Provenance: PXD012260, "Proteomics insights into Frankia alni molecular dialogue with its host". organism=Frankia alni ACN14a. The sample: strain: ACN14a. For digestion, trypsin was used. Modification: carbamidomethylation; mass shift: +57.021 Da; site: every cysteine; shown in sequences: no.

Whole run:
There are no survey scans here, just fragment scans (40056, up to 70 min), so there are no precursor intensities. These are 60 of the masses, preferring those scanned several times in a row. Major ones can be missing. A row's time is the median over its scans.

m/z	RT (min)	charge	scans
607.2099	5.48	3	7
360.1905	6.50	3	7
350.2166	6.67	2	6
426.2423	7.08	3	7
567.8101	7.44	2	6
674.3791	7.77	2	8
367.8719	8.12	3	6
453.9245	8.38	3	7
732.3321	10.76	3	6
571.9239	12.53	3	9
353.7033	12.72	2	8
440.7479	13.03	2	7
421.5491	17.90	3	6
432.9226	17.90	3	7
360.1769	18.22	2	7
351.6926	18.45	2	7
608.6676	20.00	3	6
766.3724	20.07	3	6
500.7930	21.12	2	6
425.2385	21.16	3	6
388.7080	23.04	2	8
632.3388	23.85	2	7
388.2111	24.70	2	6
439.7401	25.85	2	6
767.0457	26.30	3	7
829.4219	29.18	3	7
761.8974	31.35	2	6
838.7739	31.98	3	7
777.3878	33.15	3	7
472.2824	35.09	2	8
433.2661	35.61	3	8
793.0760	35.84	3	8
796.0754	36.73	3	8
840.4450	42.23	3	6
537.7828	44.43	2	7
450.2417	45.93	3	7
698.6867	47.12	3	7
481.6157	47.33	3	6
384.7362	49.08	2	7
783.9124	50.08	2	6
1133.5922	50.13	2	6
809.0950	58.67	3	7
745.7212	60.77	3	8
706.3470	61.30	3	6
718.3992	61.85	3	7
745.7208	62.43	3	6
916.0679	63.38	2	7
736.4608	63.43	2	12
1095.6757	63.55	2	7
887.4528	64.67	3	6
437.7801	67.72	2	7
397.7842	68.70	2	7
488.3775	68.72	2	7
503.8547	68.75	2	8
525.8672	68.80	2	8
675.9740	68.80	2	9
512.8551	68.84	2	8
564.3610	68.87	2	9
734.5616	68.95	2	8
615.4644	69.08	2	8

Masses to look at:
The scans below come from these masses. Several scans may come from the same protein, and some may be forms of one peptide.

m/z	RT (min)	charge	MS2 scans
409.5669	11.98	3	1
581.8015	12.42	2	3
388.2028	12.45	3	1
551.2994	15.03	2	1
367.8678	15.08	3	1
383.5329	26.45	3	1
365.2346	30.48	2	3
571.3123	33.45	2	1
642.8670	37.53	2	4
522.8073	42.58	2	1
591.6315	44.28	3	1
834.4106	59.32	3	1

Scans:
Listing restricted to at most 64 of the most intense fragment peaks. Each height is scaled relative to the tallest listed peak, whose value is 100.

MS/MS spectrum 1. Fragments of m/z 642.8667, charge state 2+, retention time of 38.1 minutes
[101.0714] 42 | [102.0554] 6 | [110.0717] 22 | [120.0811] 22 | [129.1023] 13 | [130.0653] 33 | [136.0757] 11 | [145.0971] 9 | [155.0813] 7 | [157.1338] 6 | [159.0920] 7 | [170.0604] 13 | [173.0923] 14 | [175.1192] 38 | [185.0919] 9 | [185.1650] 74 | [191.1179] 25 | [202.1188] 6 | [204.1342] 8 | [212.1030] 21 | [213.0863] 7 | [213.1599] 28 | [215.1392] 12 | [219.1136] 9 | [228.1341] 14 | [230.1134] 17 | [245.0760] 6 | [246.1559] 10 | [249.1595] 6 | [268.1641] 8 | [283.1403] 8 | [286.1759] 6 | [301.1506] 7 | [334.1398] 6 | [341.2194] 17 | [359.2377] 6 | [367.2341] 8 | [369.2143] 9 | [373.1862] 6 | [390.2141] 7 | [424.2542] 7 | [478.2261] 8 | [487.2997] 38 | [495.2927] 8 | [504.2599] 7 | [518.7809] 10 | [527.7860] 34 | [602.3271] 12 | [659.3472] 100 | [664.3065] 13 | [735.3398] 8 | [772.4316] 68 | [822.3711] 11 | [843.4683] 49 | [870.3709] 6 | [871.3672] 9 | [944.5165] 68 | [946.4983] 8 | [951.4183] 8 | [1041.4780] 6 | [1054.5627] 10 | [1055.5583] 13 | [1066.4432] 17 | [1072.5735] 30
Candidate: LVQTAIGDQLAR
Confidence: 99%
Lower-ranked matches: none close
Source protein: Chaperone protein ClpB (clpB, Q0RBC0)
Marked peaks:
| m/z | ion |
|---|---|
| 175.1192 | y1 |
| 246.1559 | y2 |
| 359.2377 | y3 |
| 487.2997 | y4 |
| 602.3271 | y5 |
| 659.3472 | y6 |
| 772.4316 | y7 |
| 843.4683 | y8 |
| 944.5165 | y9 |
| 1072.5735 | y10 |
| 213.1599 | b2 |
| 341.2194 | b3 |
| 1054.5627 | y10-H2O |
| 1055.5583 | y10-NH3 |
| 527.7860 | y10-H2O²⁺ |
| 424.2542 | b4-H2O |
| 495.2927 | b5-H2O |
| 185.1650 | a2 |
| 145.0971 | internal-TA-CO |
| 155.0813 | internal-TA-H2O |
| 173.0923 | internal-TA |
| 202.1188 | internal-QT-CO |
| 212.1030 | internal-QT-H2O |
| 228.1341 | internal-VQ |
| 230.1134 | internal-QT |
| 268.1641 | internal-TAI-H2O |
| 283.1403 | internal-QTA-H2O |
| 286.1759 | internal-TAI |
| 301.1506 | internal-QTA |
| 101.0714 | immonium Q |

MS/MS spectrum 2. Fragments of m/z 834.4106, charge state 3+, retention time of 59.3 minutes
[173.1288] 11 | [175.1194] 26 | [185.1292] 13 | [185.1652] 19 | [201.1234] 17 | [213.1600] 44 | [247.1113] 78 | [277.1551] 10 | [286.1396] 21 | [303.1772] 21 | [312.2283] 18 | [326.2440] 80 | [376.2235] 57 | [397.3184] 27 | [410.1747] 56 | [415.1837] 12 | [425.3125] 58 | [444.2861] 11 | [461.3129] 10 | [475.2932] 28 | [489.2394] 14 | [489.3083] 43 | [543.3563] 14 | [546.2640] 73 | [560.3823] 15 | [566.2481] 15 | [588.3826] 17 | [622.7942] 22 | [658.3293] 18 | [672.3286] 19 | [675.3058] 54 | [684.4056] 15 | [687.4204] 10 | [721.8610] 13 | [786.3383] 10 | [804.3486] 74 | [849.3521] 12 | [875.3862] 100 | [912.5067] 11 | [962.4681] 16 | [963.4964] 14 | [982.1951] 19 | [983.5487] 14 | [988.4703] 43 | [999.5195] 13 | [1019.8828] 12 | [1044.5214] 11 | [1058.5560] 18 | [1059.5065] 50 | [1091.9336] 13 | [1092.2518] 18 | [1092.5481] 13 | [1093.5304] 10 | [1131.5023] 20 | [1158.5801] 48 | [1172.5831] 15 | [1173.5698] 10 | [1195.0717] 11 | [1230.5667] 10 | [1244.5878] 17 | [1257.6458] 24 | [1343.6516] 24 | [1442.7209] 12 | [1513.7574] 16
Candidate: LGDEYTSVEHLVVALAEEGGEAGR
Confidence: 99%
Lower-ranked matches: none close
Source protein: Chaperone protein ClpB (clpB, Q0RBC0)
Marked peaks:
| m/z | ion |
|---|---|
| 175.1194 | y1 |
| 303.1772 | y3 |
| 489.2394 | y5 |
| 546.2640 | y6 |
| 675.3058 | y7 |
| 804.3486 | y8 |
| 875.3862 | y9 |
| 988.4703 | y10 |
| 1059.5065 | y11 |
| 1158.5801 | y12 |
| 1257.6458 | y13 |
| 286.1396 | b3 |
| 415.1837 | b4 |
| 1131.5023 | b10 |
| 566.2481 | b10²⁺ |
| 1244.5878 | b11 |
| 622.7942 | b11²⁺ |
| 1343.6516 | b12 |
| 672.3286 | b12²⁺ |
| 1442.7209 | b13 |
| 721.8610 | b13²⁺ |
| 1513.7574 | b14 |
| 786.3383 | y8-H2O |
| 185.1292 | internal-AL |
| 185.1652 | internal-LV-CO |
| 213.1600 | internal-LV |
| 312.2283 | internal-LVV |

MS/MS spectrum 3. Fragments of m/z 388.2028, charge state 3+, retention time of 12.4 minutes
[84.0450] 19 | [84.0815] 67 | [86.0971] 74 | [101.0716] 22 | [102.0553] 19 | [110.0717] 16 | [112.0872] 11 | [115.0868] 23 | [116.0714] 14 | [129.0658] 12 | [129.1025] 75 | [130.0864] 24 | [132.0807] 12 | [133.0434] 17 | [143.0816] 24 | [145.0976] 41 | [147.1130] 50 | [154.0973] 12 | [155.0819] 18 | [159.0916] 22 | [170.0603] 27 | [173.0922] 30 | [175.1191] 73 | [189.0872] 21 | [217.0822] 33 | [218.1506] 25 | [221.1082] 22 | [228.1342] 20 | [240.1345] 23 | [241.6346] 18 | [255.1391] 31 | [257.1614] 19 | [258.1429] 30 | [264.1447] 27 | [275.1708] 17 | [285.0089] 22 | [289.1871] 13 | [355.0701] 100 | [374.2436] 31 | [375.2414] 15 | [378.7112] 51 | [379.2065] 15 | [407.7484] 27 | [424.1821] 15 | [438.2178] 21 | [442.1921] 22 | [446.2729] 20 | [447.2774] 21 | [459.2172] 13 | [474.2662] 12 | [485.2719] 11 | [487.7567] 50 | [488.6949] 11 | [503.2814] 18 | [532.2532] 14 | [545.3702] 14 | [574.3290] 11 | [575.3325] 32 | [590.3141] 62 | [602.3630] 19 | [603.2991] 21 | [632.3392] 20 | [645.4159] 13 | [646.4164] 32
Candidate: EKDSISEVQK
Confidence: 99%
Lower-ranked matches: none close
Source protein: Chaperone protein ClpB (clpB, Q0RBC0)
Marked peaks:
| m/z | ion |
|---|---|
| 147.1130 | y1 |
| 275.1708 | y2 |
| 374.2436 | y3 |
| 503.2814 | y4 |
| 590.3141 | y5 |
| 258.1429 | b2 |
| 129.1025 | y1-H2O |
| 130.0864 | y1-NH3 |
| 257.1614 | y2-H2O |
| 485.2719 | y4-H2O |
| 240.1345 | b2-H2O |
| 442.1921 | b4-H2O |
| 102.0553 | a1 |
| 84.0450 | immonium E-H2O |
| 84.0815 | immonium K-NH3 |
| 86.0971 | immonium L/I |
| 101.0716 | immonium Q |

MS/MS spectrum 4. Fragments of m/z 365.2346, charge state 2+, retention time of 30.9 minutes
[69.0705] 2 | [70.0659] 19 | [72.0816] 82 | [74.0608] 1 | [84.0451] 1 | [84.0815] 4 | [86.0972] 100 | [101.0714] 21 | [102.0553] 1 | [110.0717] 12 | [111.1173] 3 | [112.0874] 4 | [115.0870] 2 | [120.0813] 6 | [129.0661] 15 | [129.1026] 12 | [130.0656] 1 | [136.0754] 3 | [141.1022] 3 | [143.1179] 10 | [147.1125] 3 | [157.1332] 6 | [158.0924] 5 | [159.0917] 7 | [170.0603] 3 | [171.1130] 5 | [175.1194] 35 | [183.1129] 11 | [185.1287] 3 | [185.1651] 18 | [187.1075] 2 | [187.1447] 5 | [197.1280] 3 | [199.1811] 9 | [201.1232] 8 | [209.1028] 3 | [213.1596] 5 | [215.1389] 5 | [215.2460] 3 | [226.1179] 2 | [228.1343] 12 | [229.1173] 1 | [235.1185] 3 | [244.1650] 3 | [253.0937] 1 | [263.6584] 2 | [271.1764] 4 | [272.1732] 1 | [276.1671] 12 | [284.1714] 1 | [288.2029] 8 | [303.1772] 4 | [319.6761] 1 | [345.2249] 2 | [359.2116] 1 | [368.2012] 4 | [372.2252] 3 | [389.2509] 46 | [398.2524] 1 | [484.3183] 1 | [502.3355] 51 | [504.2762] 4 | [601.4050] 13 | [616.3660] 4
Candidate: GAVITLR
Confidence: 99%
Lower-ranked matches: none close
Source protein: non-specific serine/threonine protein kinase (FRAAL5081, Q0RFM1)
Marked peaks:
| m/z | ion |
|---|---|
| 175.1194 | y1 |
| 288.2029 | y2 |
| 389.2509 | y3 |
| 502.3355 | y4 |
| 601.4050 | y5 |
| 129.0661 | b2 |
| 228.1343 | b3 |
| 158.0924 | y1-NH3 |
| 271.1764 | y2-NH3 |
| 372.2252 | y3-NH3 |
| 101.0714 | a2 |
| 143.1179 | internal-AV-CO |
| 171.1130 | internal-AV |
| 185.1651 | internal-VI-CO |
| 187.1447 | internal-IT-CO |
| 197.1280 | internal-IT-H2O |
| 213.1596 | internal-VI |
| 215.1389 | internal-IT |
| 72.0816 | immonium V |
| 74.0608 | immonium T |
| 86.0972 | immonium L/I |
| 112.0874 | immonium R-NH3 |

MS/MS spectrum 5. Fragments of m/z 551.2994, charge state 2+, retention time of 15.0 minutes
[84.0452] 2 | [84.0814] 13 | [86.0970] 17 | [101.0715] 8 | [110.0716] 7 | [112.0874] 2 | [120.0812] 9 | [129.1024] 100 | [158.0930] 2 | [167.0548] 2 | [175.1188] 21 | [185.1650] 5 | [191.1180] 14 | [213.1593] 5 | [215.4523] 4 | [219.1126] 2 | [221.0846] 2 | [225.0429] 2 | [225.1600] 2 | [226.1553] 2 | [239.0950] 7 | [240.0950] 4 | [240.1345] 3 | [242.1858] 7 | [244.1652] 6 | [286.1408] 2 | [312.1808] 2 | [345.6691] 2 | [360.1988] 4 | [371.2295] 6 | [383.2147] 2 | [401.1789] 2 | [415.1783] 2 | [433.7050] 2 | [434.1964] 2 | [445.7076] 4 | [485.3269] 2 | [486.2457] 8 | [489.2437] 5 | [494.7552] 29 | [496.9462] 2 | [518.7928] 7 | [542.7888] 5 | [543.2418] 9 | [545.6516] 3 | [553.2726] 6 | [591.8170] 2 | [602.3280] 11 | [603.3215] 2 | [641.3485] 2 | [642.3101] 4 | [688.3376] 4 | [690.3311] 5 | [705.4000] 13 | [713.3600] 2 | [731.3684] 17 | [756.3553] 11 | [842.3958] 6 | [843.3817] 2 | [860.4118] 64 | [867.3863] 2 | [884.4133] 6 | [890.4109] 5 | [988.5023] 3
Candidate: IKEELENAR
Confidence: 99%
Lower-ranked matches: none close
Source protein: Chaperone protein ClpB (clpB, Q0RBC0)
Marked peaks:
| m/z | ion |
|---|---|
| 175.1188 | y1 |
| 360.1988 | y3 |
| 489.2437 | y4 |
| 602.3280 | y5 |
| 731.3684 | y6 |
| 860.4118 | y7 |
| 988.5023 | y8 |
| 494.7552 | y8²⁺ |
| 242.1858 | b2 |
| 371.2295 | b3 |
| 158.0930 | y1-NH3 |
| 713.3600 | y6-H2O |
| 842.3958 | y7-H2O |
| 843.3817 | y7-NH3 |
| 486.2457 | y8-NH3²⁺ |
| 225.1600 | b2-NH3 |
| 542.7888 | p-NH3²⁺ |
| 84.0452 | immonium E-H2O |
| 84.0814 | immonium K-NH3 |
| 86.0970 | immonium L/I |
| 112.0874 | immonium R-NH3 |

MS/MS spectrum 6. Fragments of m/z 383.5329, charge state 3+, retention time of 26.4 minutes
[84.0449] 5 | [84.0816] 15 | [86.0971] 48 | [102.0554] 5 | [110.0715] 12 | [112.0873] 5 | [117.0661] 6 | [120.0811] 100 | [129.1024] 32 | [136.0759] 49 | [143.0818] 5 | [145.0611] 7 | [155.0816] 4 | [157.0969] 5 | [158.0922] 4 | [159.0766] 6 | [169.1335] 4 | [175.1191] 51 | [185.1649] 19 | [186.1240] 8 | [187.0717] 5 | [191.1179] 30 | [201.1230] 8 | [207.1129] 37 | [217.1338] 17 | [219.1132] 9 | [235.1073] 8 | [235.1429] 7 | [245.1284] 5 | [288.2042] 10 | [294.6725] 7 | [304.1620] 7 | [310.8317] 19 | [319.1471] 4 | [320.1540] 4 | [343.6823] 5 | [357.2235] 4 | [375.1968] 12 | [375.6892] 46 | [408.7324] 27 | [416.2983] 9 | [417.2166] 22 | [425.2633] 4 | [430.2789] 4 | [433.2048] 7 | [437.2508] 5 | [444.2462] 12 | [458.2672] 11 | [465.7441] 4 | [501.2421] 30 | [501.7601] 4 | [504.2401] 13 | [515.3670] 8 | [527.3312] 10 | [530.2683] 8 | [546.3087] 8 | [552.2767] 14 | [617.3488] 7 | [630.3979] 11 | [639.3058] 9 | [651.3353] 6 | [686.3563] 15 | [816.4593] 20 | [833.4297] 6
Candidate: FAPFGKPNDR
Confidence: 99%
Lower-ranked matches: none close
Source protein: non-specific serine/threonine protein kinase (FRAAL5081, Q0RFM1)
Marked peaks:
| m/z | ion |
|---|---|
| 175.1191 | y1 |
| 501.2421 | y4 |
| 686.3563 | y6 |
| 343.6823 | y6²⁺ |
| 833.4297 | y7 |
| 417.2166 | y7²⁺ |
| 465.7441 | y8²⁺ |
| 310.8317 | y8³⁺ |
| 219.1132 | b2 |
| 158.0922 | y1-NH3 |
| 191.1179 | a2 |
| 84.0816 | immonium K-NH3 |
| 112.0873 | immonium R-NH3 |
| 120.0811 | immonium F |
Looks chimeric with: AYVGEDVKIR/3 at m/z 383.88, with b2 235.1073, y2 288.2042, y3 416.2983, y4 515.3670, y5 630.3979, y7 816.4593

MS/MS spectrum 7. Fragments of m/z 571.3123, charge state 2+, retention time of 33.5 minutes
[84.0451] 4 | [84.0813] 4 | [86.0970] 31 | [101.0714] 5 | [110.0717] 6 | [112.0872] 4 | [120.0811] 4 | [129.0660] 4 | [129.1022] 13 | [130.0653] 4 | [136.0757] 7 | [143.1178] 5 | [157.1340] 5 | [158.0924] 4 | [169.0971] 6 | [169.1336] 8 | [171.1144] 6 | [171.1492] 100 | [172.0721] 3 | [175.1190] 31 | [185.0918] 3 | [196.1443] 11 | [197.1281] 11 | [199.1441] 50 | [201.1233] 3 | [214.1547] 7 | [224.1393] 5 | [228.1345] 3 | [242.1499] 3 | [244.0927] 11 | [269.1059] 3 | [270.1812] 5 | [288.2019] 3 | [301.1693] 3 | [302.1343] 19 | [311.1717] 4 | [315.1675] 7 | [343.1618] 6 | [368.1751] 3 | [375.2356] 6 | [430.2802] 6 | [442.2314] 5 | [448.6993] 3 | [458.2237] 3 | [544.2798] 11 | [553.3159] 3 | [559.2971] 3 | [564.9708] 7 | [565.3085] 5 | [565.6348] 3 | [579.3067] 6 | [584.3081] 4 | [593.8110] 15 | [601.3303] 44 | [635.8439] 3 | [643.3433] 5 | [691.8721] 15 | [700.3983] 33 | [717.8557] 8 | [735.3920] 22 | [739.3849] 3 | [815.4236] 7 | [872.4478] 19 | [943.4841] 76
Candidate: VVAGDVPESLR
Confidence: 99%
Lower-ranked matches: none close
Source protein: Chaperone protein ClpB (clpB, Q0RBC0)
Marked peaks:
| m/z | ion |
|---|---|
| 175.1190 | y1 |
| 288.2019 | y2 |
| 375.2356 | y3 |
| 601.3303 | y5 |
| 301.1693 | y5²⁺ |
| 700.3983 | y6 |
| 815.4236 | y7 |
| 872.4478 | y8 |
| 943.4841 | y9 |
| 199.1441 | b2 |
| 270.1812 | b3 |
| 442.2314 | b5 |
| 158.0924 | y1-NH3 |
| 584.3081 | y5-NH3 |
| 171.1492 | a2 |
| 101.0714 | internal-AG-CO |
| 129.0660 | internal-AG |
| 143.1178 | internal-VA-CO |
| 169.1336 | internal-VP-CO |
| 171.1144 | internal-VA |
| 197.1281 | internal-VP |
| 201.1233 | internal-SL |
| 228.1345 | internal-VAG |
| 244.0927 | internal-AGD |
| 343.1618 | internal-VAGD |
| 84.0451 | immonium E-H2O |
| 86.0970 | immonium L/I |
| 112.0872 | immonium R-NH3 |

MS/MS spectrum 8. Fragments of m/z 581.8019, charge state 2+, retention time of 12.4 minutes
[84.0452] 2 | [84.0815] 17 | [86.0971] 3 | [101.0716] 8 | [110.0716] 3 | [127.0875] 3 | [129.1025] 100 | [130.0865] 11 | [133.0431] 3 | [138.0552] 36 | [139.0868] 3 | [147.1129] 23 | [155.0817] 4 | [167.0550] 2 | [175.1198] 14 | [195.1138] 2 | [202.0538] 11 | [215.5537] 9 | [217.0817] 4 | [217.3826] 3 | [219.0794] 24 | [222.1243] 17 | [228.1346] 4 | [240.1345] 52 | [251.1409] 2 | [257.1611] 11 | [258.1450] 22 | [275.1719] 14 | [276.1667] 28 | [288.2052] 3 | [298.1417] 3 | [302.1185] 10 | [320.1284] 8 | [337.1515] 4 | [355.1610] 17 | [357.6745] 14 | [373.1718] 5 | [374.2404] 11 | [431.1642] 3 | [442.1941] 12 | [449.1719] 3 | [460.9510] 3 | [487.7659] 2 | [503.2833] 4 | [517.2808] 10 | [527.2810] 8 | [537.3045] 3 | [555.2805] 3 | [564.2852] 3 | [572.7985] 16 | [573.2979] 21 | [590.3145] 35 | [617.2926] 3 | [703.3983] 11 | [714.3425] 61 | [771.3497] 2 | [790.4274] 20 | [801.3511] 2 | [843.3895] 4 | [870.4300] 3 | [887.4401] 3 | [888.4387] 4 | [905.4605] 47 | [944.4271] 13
The same neutral mass as scan 3, in a different charge state and at about the same time. The peaks in common include scan 3's b2, y1, y2, y3, y4 and y5.
Candidate: EKDSISEVQK
Confidence: 99%
Lower-ranked matches: none close
Source protein: Chaperone protein ClpB (clpB, Q0RBC0)
Marked peaks:
| m/z | ion |
|---|---|
| 147.1129 | y1 |
| 275.1719 | y2 |
| 374.2404 | y3 |
| 503.2833 | y4 |
| 590.3145 | y5 |
| 703.3983 | y6 |
| 790.4274 | y7 |
| 905.4605 | y8 |
| 517.2808 | y9²⁺ |
| 258.1450 | b2 |
| 373.1718 | b3 |
| 888.4387 | b8 |
| 129.1025 | y1-H2O |
| 130.0865 | y1-NH3 |
| 257.1611 | y2-H2O |
| 887.4401 | y8-H2O |
| 240.1345 | b2-H2O |
| 355.1610 | b3-H2O |
| 442.1941 | b4-H2O |
| 555.2805 | b5-H2O |
| 771.3497 | b7-H2O |
| 870.4300 | b8-H2O |
| 572.7985 | p-H2O²⁺ |
| 217.0817 | internal-SE |
| 228.1346 | internal-VQ |
| 84.0452 | immonium E-H2O |
| 84.0815 | immonium K-NH3 |
| 86.0971 | immonium L/I |
| 101.0716 | immonium Q |
| 573.2979 | p-H2O²⁺ 13C |
Looks chimeric with: AM[Oxidation]TEPPEDTR/2 at m/z 581.76, with y1 175.1198, b2 219.0794, y2 276.1667, b3 320.1284, b4 449.1719, y5 617.2926, y6 714.3425, y7 843.3895, y8 944.4271

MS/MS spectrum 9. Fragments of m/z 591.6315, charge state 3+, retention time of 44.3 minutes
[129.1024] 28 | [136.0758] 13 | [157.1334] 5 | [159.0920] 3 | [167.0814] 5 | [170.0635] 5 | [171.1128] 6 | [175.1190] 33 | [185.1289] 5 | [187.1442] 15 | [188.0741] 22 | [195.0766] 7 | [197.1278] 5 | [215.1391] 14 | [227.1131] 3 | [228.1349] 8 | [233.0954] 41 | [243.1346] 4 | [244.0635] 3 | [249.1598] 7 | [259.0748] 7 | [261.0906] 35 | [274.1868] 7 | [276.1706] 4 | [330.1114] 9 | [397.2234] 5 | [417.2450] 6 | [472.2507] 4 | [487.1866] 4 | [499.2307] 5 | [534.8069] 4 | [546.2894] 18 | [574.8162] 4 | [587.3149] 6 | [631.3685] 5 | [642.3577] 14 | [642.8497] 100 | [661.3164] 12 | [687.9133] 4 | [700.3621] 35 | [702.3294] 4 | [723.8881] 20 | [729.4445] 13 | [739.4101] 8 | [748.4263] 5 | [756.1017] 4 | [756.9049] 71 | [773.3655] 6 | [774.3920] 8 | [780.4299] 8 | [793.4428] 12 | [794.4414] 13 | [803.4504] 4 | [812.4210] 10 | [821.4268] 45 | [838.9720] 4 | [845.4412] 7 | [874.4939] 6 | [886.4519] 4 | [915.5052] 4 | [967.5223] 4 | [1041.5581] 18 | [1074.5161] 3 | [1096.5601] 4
Candidate: MEIDSRPVAIDELER
Confidence: 99%
Lower-ranked matches: none close
Source protein: Chaperone protein ClpB (clpB, Q0RBC0)
Marked peaks:
| m/z | ion |
|---|---|
| 175.1190 | y1 |
| 417.2450 | y3 |
| 546.2894 | y4 |
| 661.3164 | y5 |
| 845.4412 | y7 |
| 1041.5581 | y9 |
| 642.8497 | y11²⁺ |
| 700.3621 | y12²⁺ |
| 756.9049 | y13²⁺ |
| 821.4268 | y14²⁺ |
| 261.0906 | b2 |
| 812.4210 | y14-H2O²⁺ |
| 233.0954 | a2 |
| 157.1334 | internal-AI-CO |
| 171.1128 | internal-VA |
| 185.1289 | internal-AI |
| 197.1278 | internal-PV |
| 215.1391 | internal-EI-CO |
| 243.1346 | internal-EI |
| 472.2507 | internal-IDSR |

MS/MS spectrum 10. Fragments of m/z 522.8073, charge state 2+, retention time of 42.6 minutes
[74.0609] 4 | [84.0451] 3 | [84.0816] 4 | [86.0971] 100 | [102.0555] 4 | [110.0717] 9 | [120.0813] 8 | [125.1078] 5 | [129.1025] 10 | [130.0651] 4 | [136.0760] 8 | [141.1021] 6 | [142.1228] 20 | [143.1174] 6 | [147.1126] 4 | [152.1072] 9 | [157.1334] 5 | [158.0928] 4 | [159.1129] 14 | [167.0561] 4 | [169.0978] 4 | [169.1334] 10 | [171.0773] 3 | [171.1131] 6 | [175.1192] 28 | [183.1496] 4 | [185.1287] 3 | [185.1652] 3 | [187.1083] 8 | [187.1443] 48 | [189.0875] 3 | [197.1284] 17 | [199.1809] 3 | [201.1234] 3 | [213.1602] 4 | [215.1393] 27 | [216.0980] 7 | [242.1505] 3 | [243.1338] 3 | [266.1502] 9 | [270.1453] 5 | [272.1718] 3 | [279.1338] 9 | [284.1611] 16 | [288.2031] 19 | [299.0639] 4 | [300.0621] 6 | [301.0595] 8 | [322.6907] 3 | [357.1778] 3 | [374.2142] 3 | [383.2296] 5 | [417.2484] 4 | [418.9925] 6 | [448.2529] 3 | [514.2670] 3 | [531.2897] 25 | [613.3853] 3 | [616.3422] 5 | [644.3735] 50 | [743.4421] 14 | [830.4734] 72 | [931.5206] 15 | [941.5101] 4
Candidate: LTSVLNEIR
Confidence: 99%
Lower-ranked matches: none close
Source protein: Chaperone protein ClpB (clpB, Q0RBC0)
Marked peaks:
| m/z | ion |
|---|---|
| 175.1192 | y1 |
| 288.2031 | y2 |
| 417.2484 | y3 |
| 531.2897 | y4 |
| 266.1502 | y4²⁺ |
| 644.3735 | y5 |
| 322.6907 | y5²⁺ |
| 743.4421 | y6 |
| 830.4734 | y7 |
| 931.5206 | y8 |
| 215.1393 | b2 |
| 158.0928 | y1-NH3 |
| 514.2670 | y4-NH3 |
| 197.1284 | b2-H2O |
| 284.1611 | b3-H2O |
| 383.2296 | b4-H2O |
| 187.1443 | a2 |
| 159.1129 | internal-SV-CO |
| 169.0978 | internal-SV-H2O |
| 171.0773 | internal-TS-H2O |
| 185.1652 | internal-VL-CO |
| 187.1083 | internal-SV |
| 189.0875 | internal-TS |
| 213.1602 | internal-VL |
| 243.1338 | internal-EI |
| 357.1778 | internal-LNE |
| 74.0609 | immonium T |
| 84.0451 | immonium E-H2O |
| 86.0971 | immonium L/I |
| 102.0555 | immonium E |

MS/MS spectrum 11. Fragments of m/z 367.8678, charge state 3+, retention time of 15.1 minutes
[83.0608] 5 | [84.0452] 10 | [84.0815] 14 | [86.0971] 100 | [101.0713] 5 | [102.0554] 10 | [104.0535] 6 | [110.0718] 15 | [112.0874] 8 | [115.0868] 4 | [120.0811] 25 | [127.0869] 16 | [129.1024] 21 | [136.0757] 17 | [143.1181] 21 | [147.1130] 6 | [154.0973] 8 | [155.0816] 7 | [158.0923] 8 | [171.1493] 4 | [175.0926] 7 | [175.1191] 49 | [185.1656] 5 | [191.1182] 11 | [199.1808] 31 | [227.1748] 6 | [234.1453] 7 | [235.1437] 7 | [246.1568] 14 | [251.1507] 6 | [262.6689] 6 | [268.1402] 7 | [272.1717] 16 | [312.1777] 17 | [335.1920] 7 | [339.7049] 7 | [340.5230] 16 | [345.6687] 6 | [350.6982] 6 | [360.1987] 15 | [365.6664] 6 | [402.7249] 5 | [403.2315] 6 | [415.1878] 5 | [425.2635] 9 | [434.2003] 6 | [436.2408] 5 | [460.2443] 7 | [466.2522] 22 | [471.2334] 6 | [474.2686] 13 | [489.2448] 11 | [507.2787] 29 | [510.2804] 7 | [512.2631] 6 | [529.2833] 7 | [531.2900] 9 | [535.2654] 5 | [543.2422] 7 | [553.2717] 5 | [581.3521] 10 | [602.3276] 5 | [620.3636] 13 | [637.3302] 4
Same neutral mass as scan 5, in a different charge state and at about the same time. The peaks in common include that scan's y1, y3, y4 and y5.
Candidate: IKEELENAR
Confidence: 99%
Lower-ranked matches: none close
Source protein: Chaperone protein ClpB (clpB, Q0RBC0)
Marked peaks:
| m/z | ion |
|---|---|
| 175.1191 | y1 |
| 246.1568 | y2 |
| 360.1987 | y3 |
| 489.2448 | y4 |
| 602.3276 | y5 |
| 158.0923 | y1-NH3 |
| 471.2334 | y4-H2O |
| 84.0452 | immonium E-H2O |
| 84.0815 | immonium K-NH3 |
| 86.0971 | immonium L/I |
| 102.0554 | immonium E |
| 112.0874 | immonium R-NH3 |

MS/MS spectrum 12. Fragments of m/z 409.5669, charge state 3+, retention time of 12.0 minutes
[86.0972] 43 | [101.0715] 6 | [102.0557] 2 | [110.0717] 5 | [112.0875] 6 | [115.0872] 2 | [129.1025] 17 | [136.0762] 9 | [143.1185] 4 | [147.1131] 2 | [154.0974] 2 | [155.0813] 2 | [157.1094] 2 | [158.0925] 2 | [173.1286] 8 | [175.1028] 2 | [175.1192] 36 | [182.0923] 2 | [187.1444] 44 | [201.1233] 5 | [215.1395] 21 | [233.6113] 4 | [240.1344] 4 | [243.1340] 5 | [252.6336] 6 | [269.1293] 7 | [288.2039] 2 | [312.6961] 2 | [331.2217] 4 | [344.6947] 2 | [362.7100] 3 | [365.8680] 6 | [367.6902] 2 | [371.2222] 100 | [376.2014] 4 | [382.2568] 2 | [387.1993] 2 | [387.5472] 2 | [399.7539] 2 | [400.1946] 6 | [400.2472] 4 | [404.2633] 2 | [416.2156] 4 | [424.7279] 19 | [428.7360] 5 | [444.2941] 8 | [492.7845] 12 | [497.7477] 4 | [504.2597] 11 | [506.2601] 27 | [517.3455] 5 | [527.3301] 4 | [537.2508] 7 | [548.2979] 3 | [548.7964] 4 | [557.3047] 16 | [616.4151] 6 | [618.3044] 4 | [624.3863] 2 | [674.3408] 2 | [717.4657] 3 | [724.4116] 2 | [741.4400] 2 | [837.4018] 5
Candidate: IEKDPALERR
Confidence: 99%
Lower-ranked matches: none close
Source protein: Chaperone protein ClpB (clpB, Q0RBC0)
Marked peaks:
| m/z | ion |
|---|---|
| 175.1192 | y1 |
| 331.2217 | y2 |
| 741.4400 | y6 |
| 428.7360 | y7²⁺ |
| 492.7845 | y8²⁺ |
| 557.3047 | y9²⁺ |
| 243.1340 | b2 |
| 157.1094 | y1-H2O |
| 158.0925 | y1-NH3 |
| 724.4116 | y6-NH3 |
| 362.7100 | y6-NH3²⁺ |
| 548.2979 | y9-H2O²⁺ |
| 548.7964 | y9-NH3²⁺ |
| 215.1395 | a2 |
| 86.0972 | immonium L/I |
| 102.0557 | immonium E |
| 112.0875 | immonium R-NH3 |

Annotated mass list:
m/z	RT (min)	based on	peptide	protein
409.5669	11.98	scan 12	IEKDPALERR	clpB
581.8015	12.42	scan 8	EKDSISEVQK	clpB
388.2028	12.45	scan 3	EKDSISEVQK	clpB
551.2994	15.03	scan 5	IKEELENAR	clpB
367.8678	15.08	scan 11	IKEELENAR	clpB
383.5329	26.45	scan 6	FAPFGKPNDR	non-specific serine/threonine protein kinase (Q0RFM1)
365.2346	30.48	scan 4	GAVITLR	non-specific serine/threonine protein kinase (Q0RFM1)
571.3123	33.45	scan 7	VVAGDVPESLR	clpB
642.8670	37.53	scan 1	LVQTAIGDQLAR	clpB
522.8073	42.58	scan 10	LTSVLNEIR	clpB
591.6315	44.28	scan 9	MEIDSRPVAIDELER	clpB
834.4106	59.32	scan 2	LGDEYTSVEHLVVALAEEGGEAGR	clpB

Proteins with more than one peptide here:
- Scans 1, 2, 3, 5, 7, 8, 9, 10, 11 and 12: 8 peptides of Chaperone protein ClpB (clpB, Q0RBC0). These scans cover residues 102-125, 225-235, 261-269, 325-334, 405-419, 467-485 and 824-835 of its 872 residues.
- Scans 4 and 6: 2 peptides of non-specific serine/threonine protein kinase (FRAAL5081, Q0RFM1). These scans cover residues 521-527 and 718-727 of its 755 residues.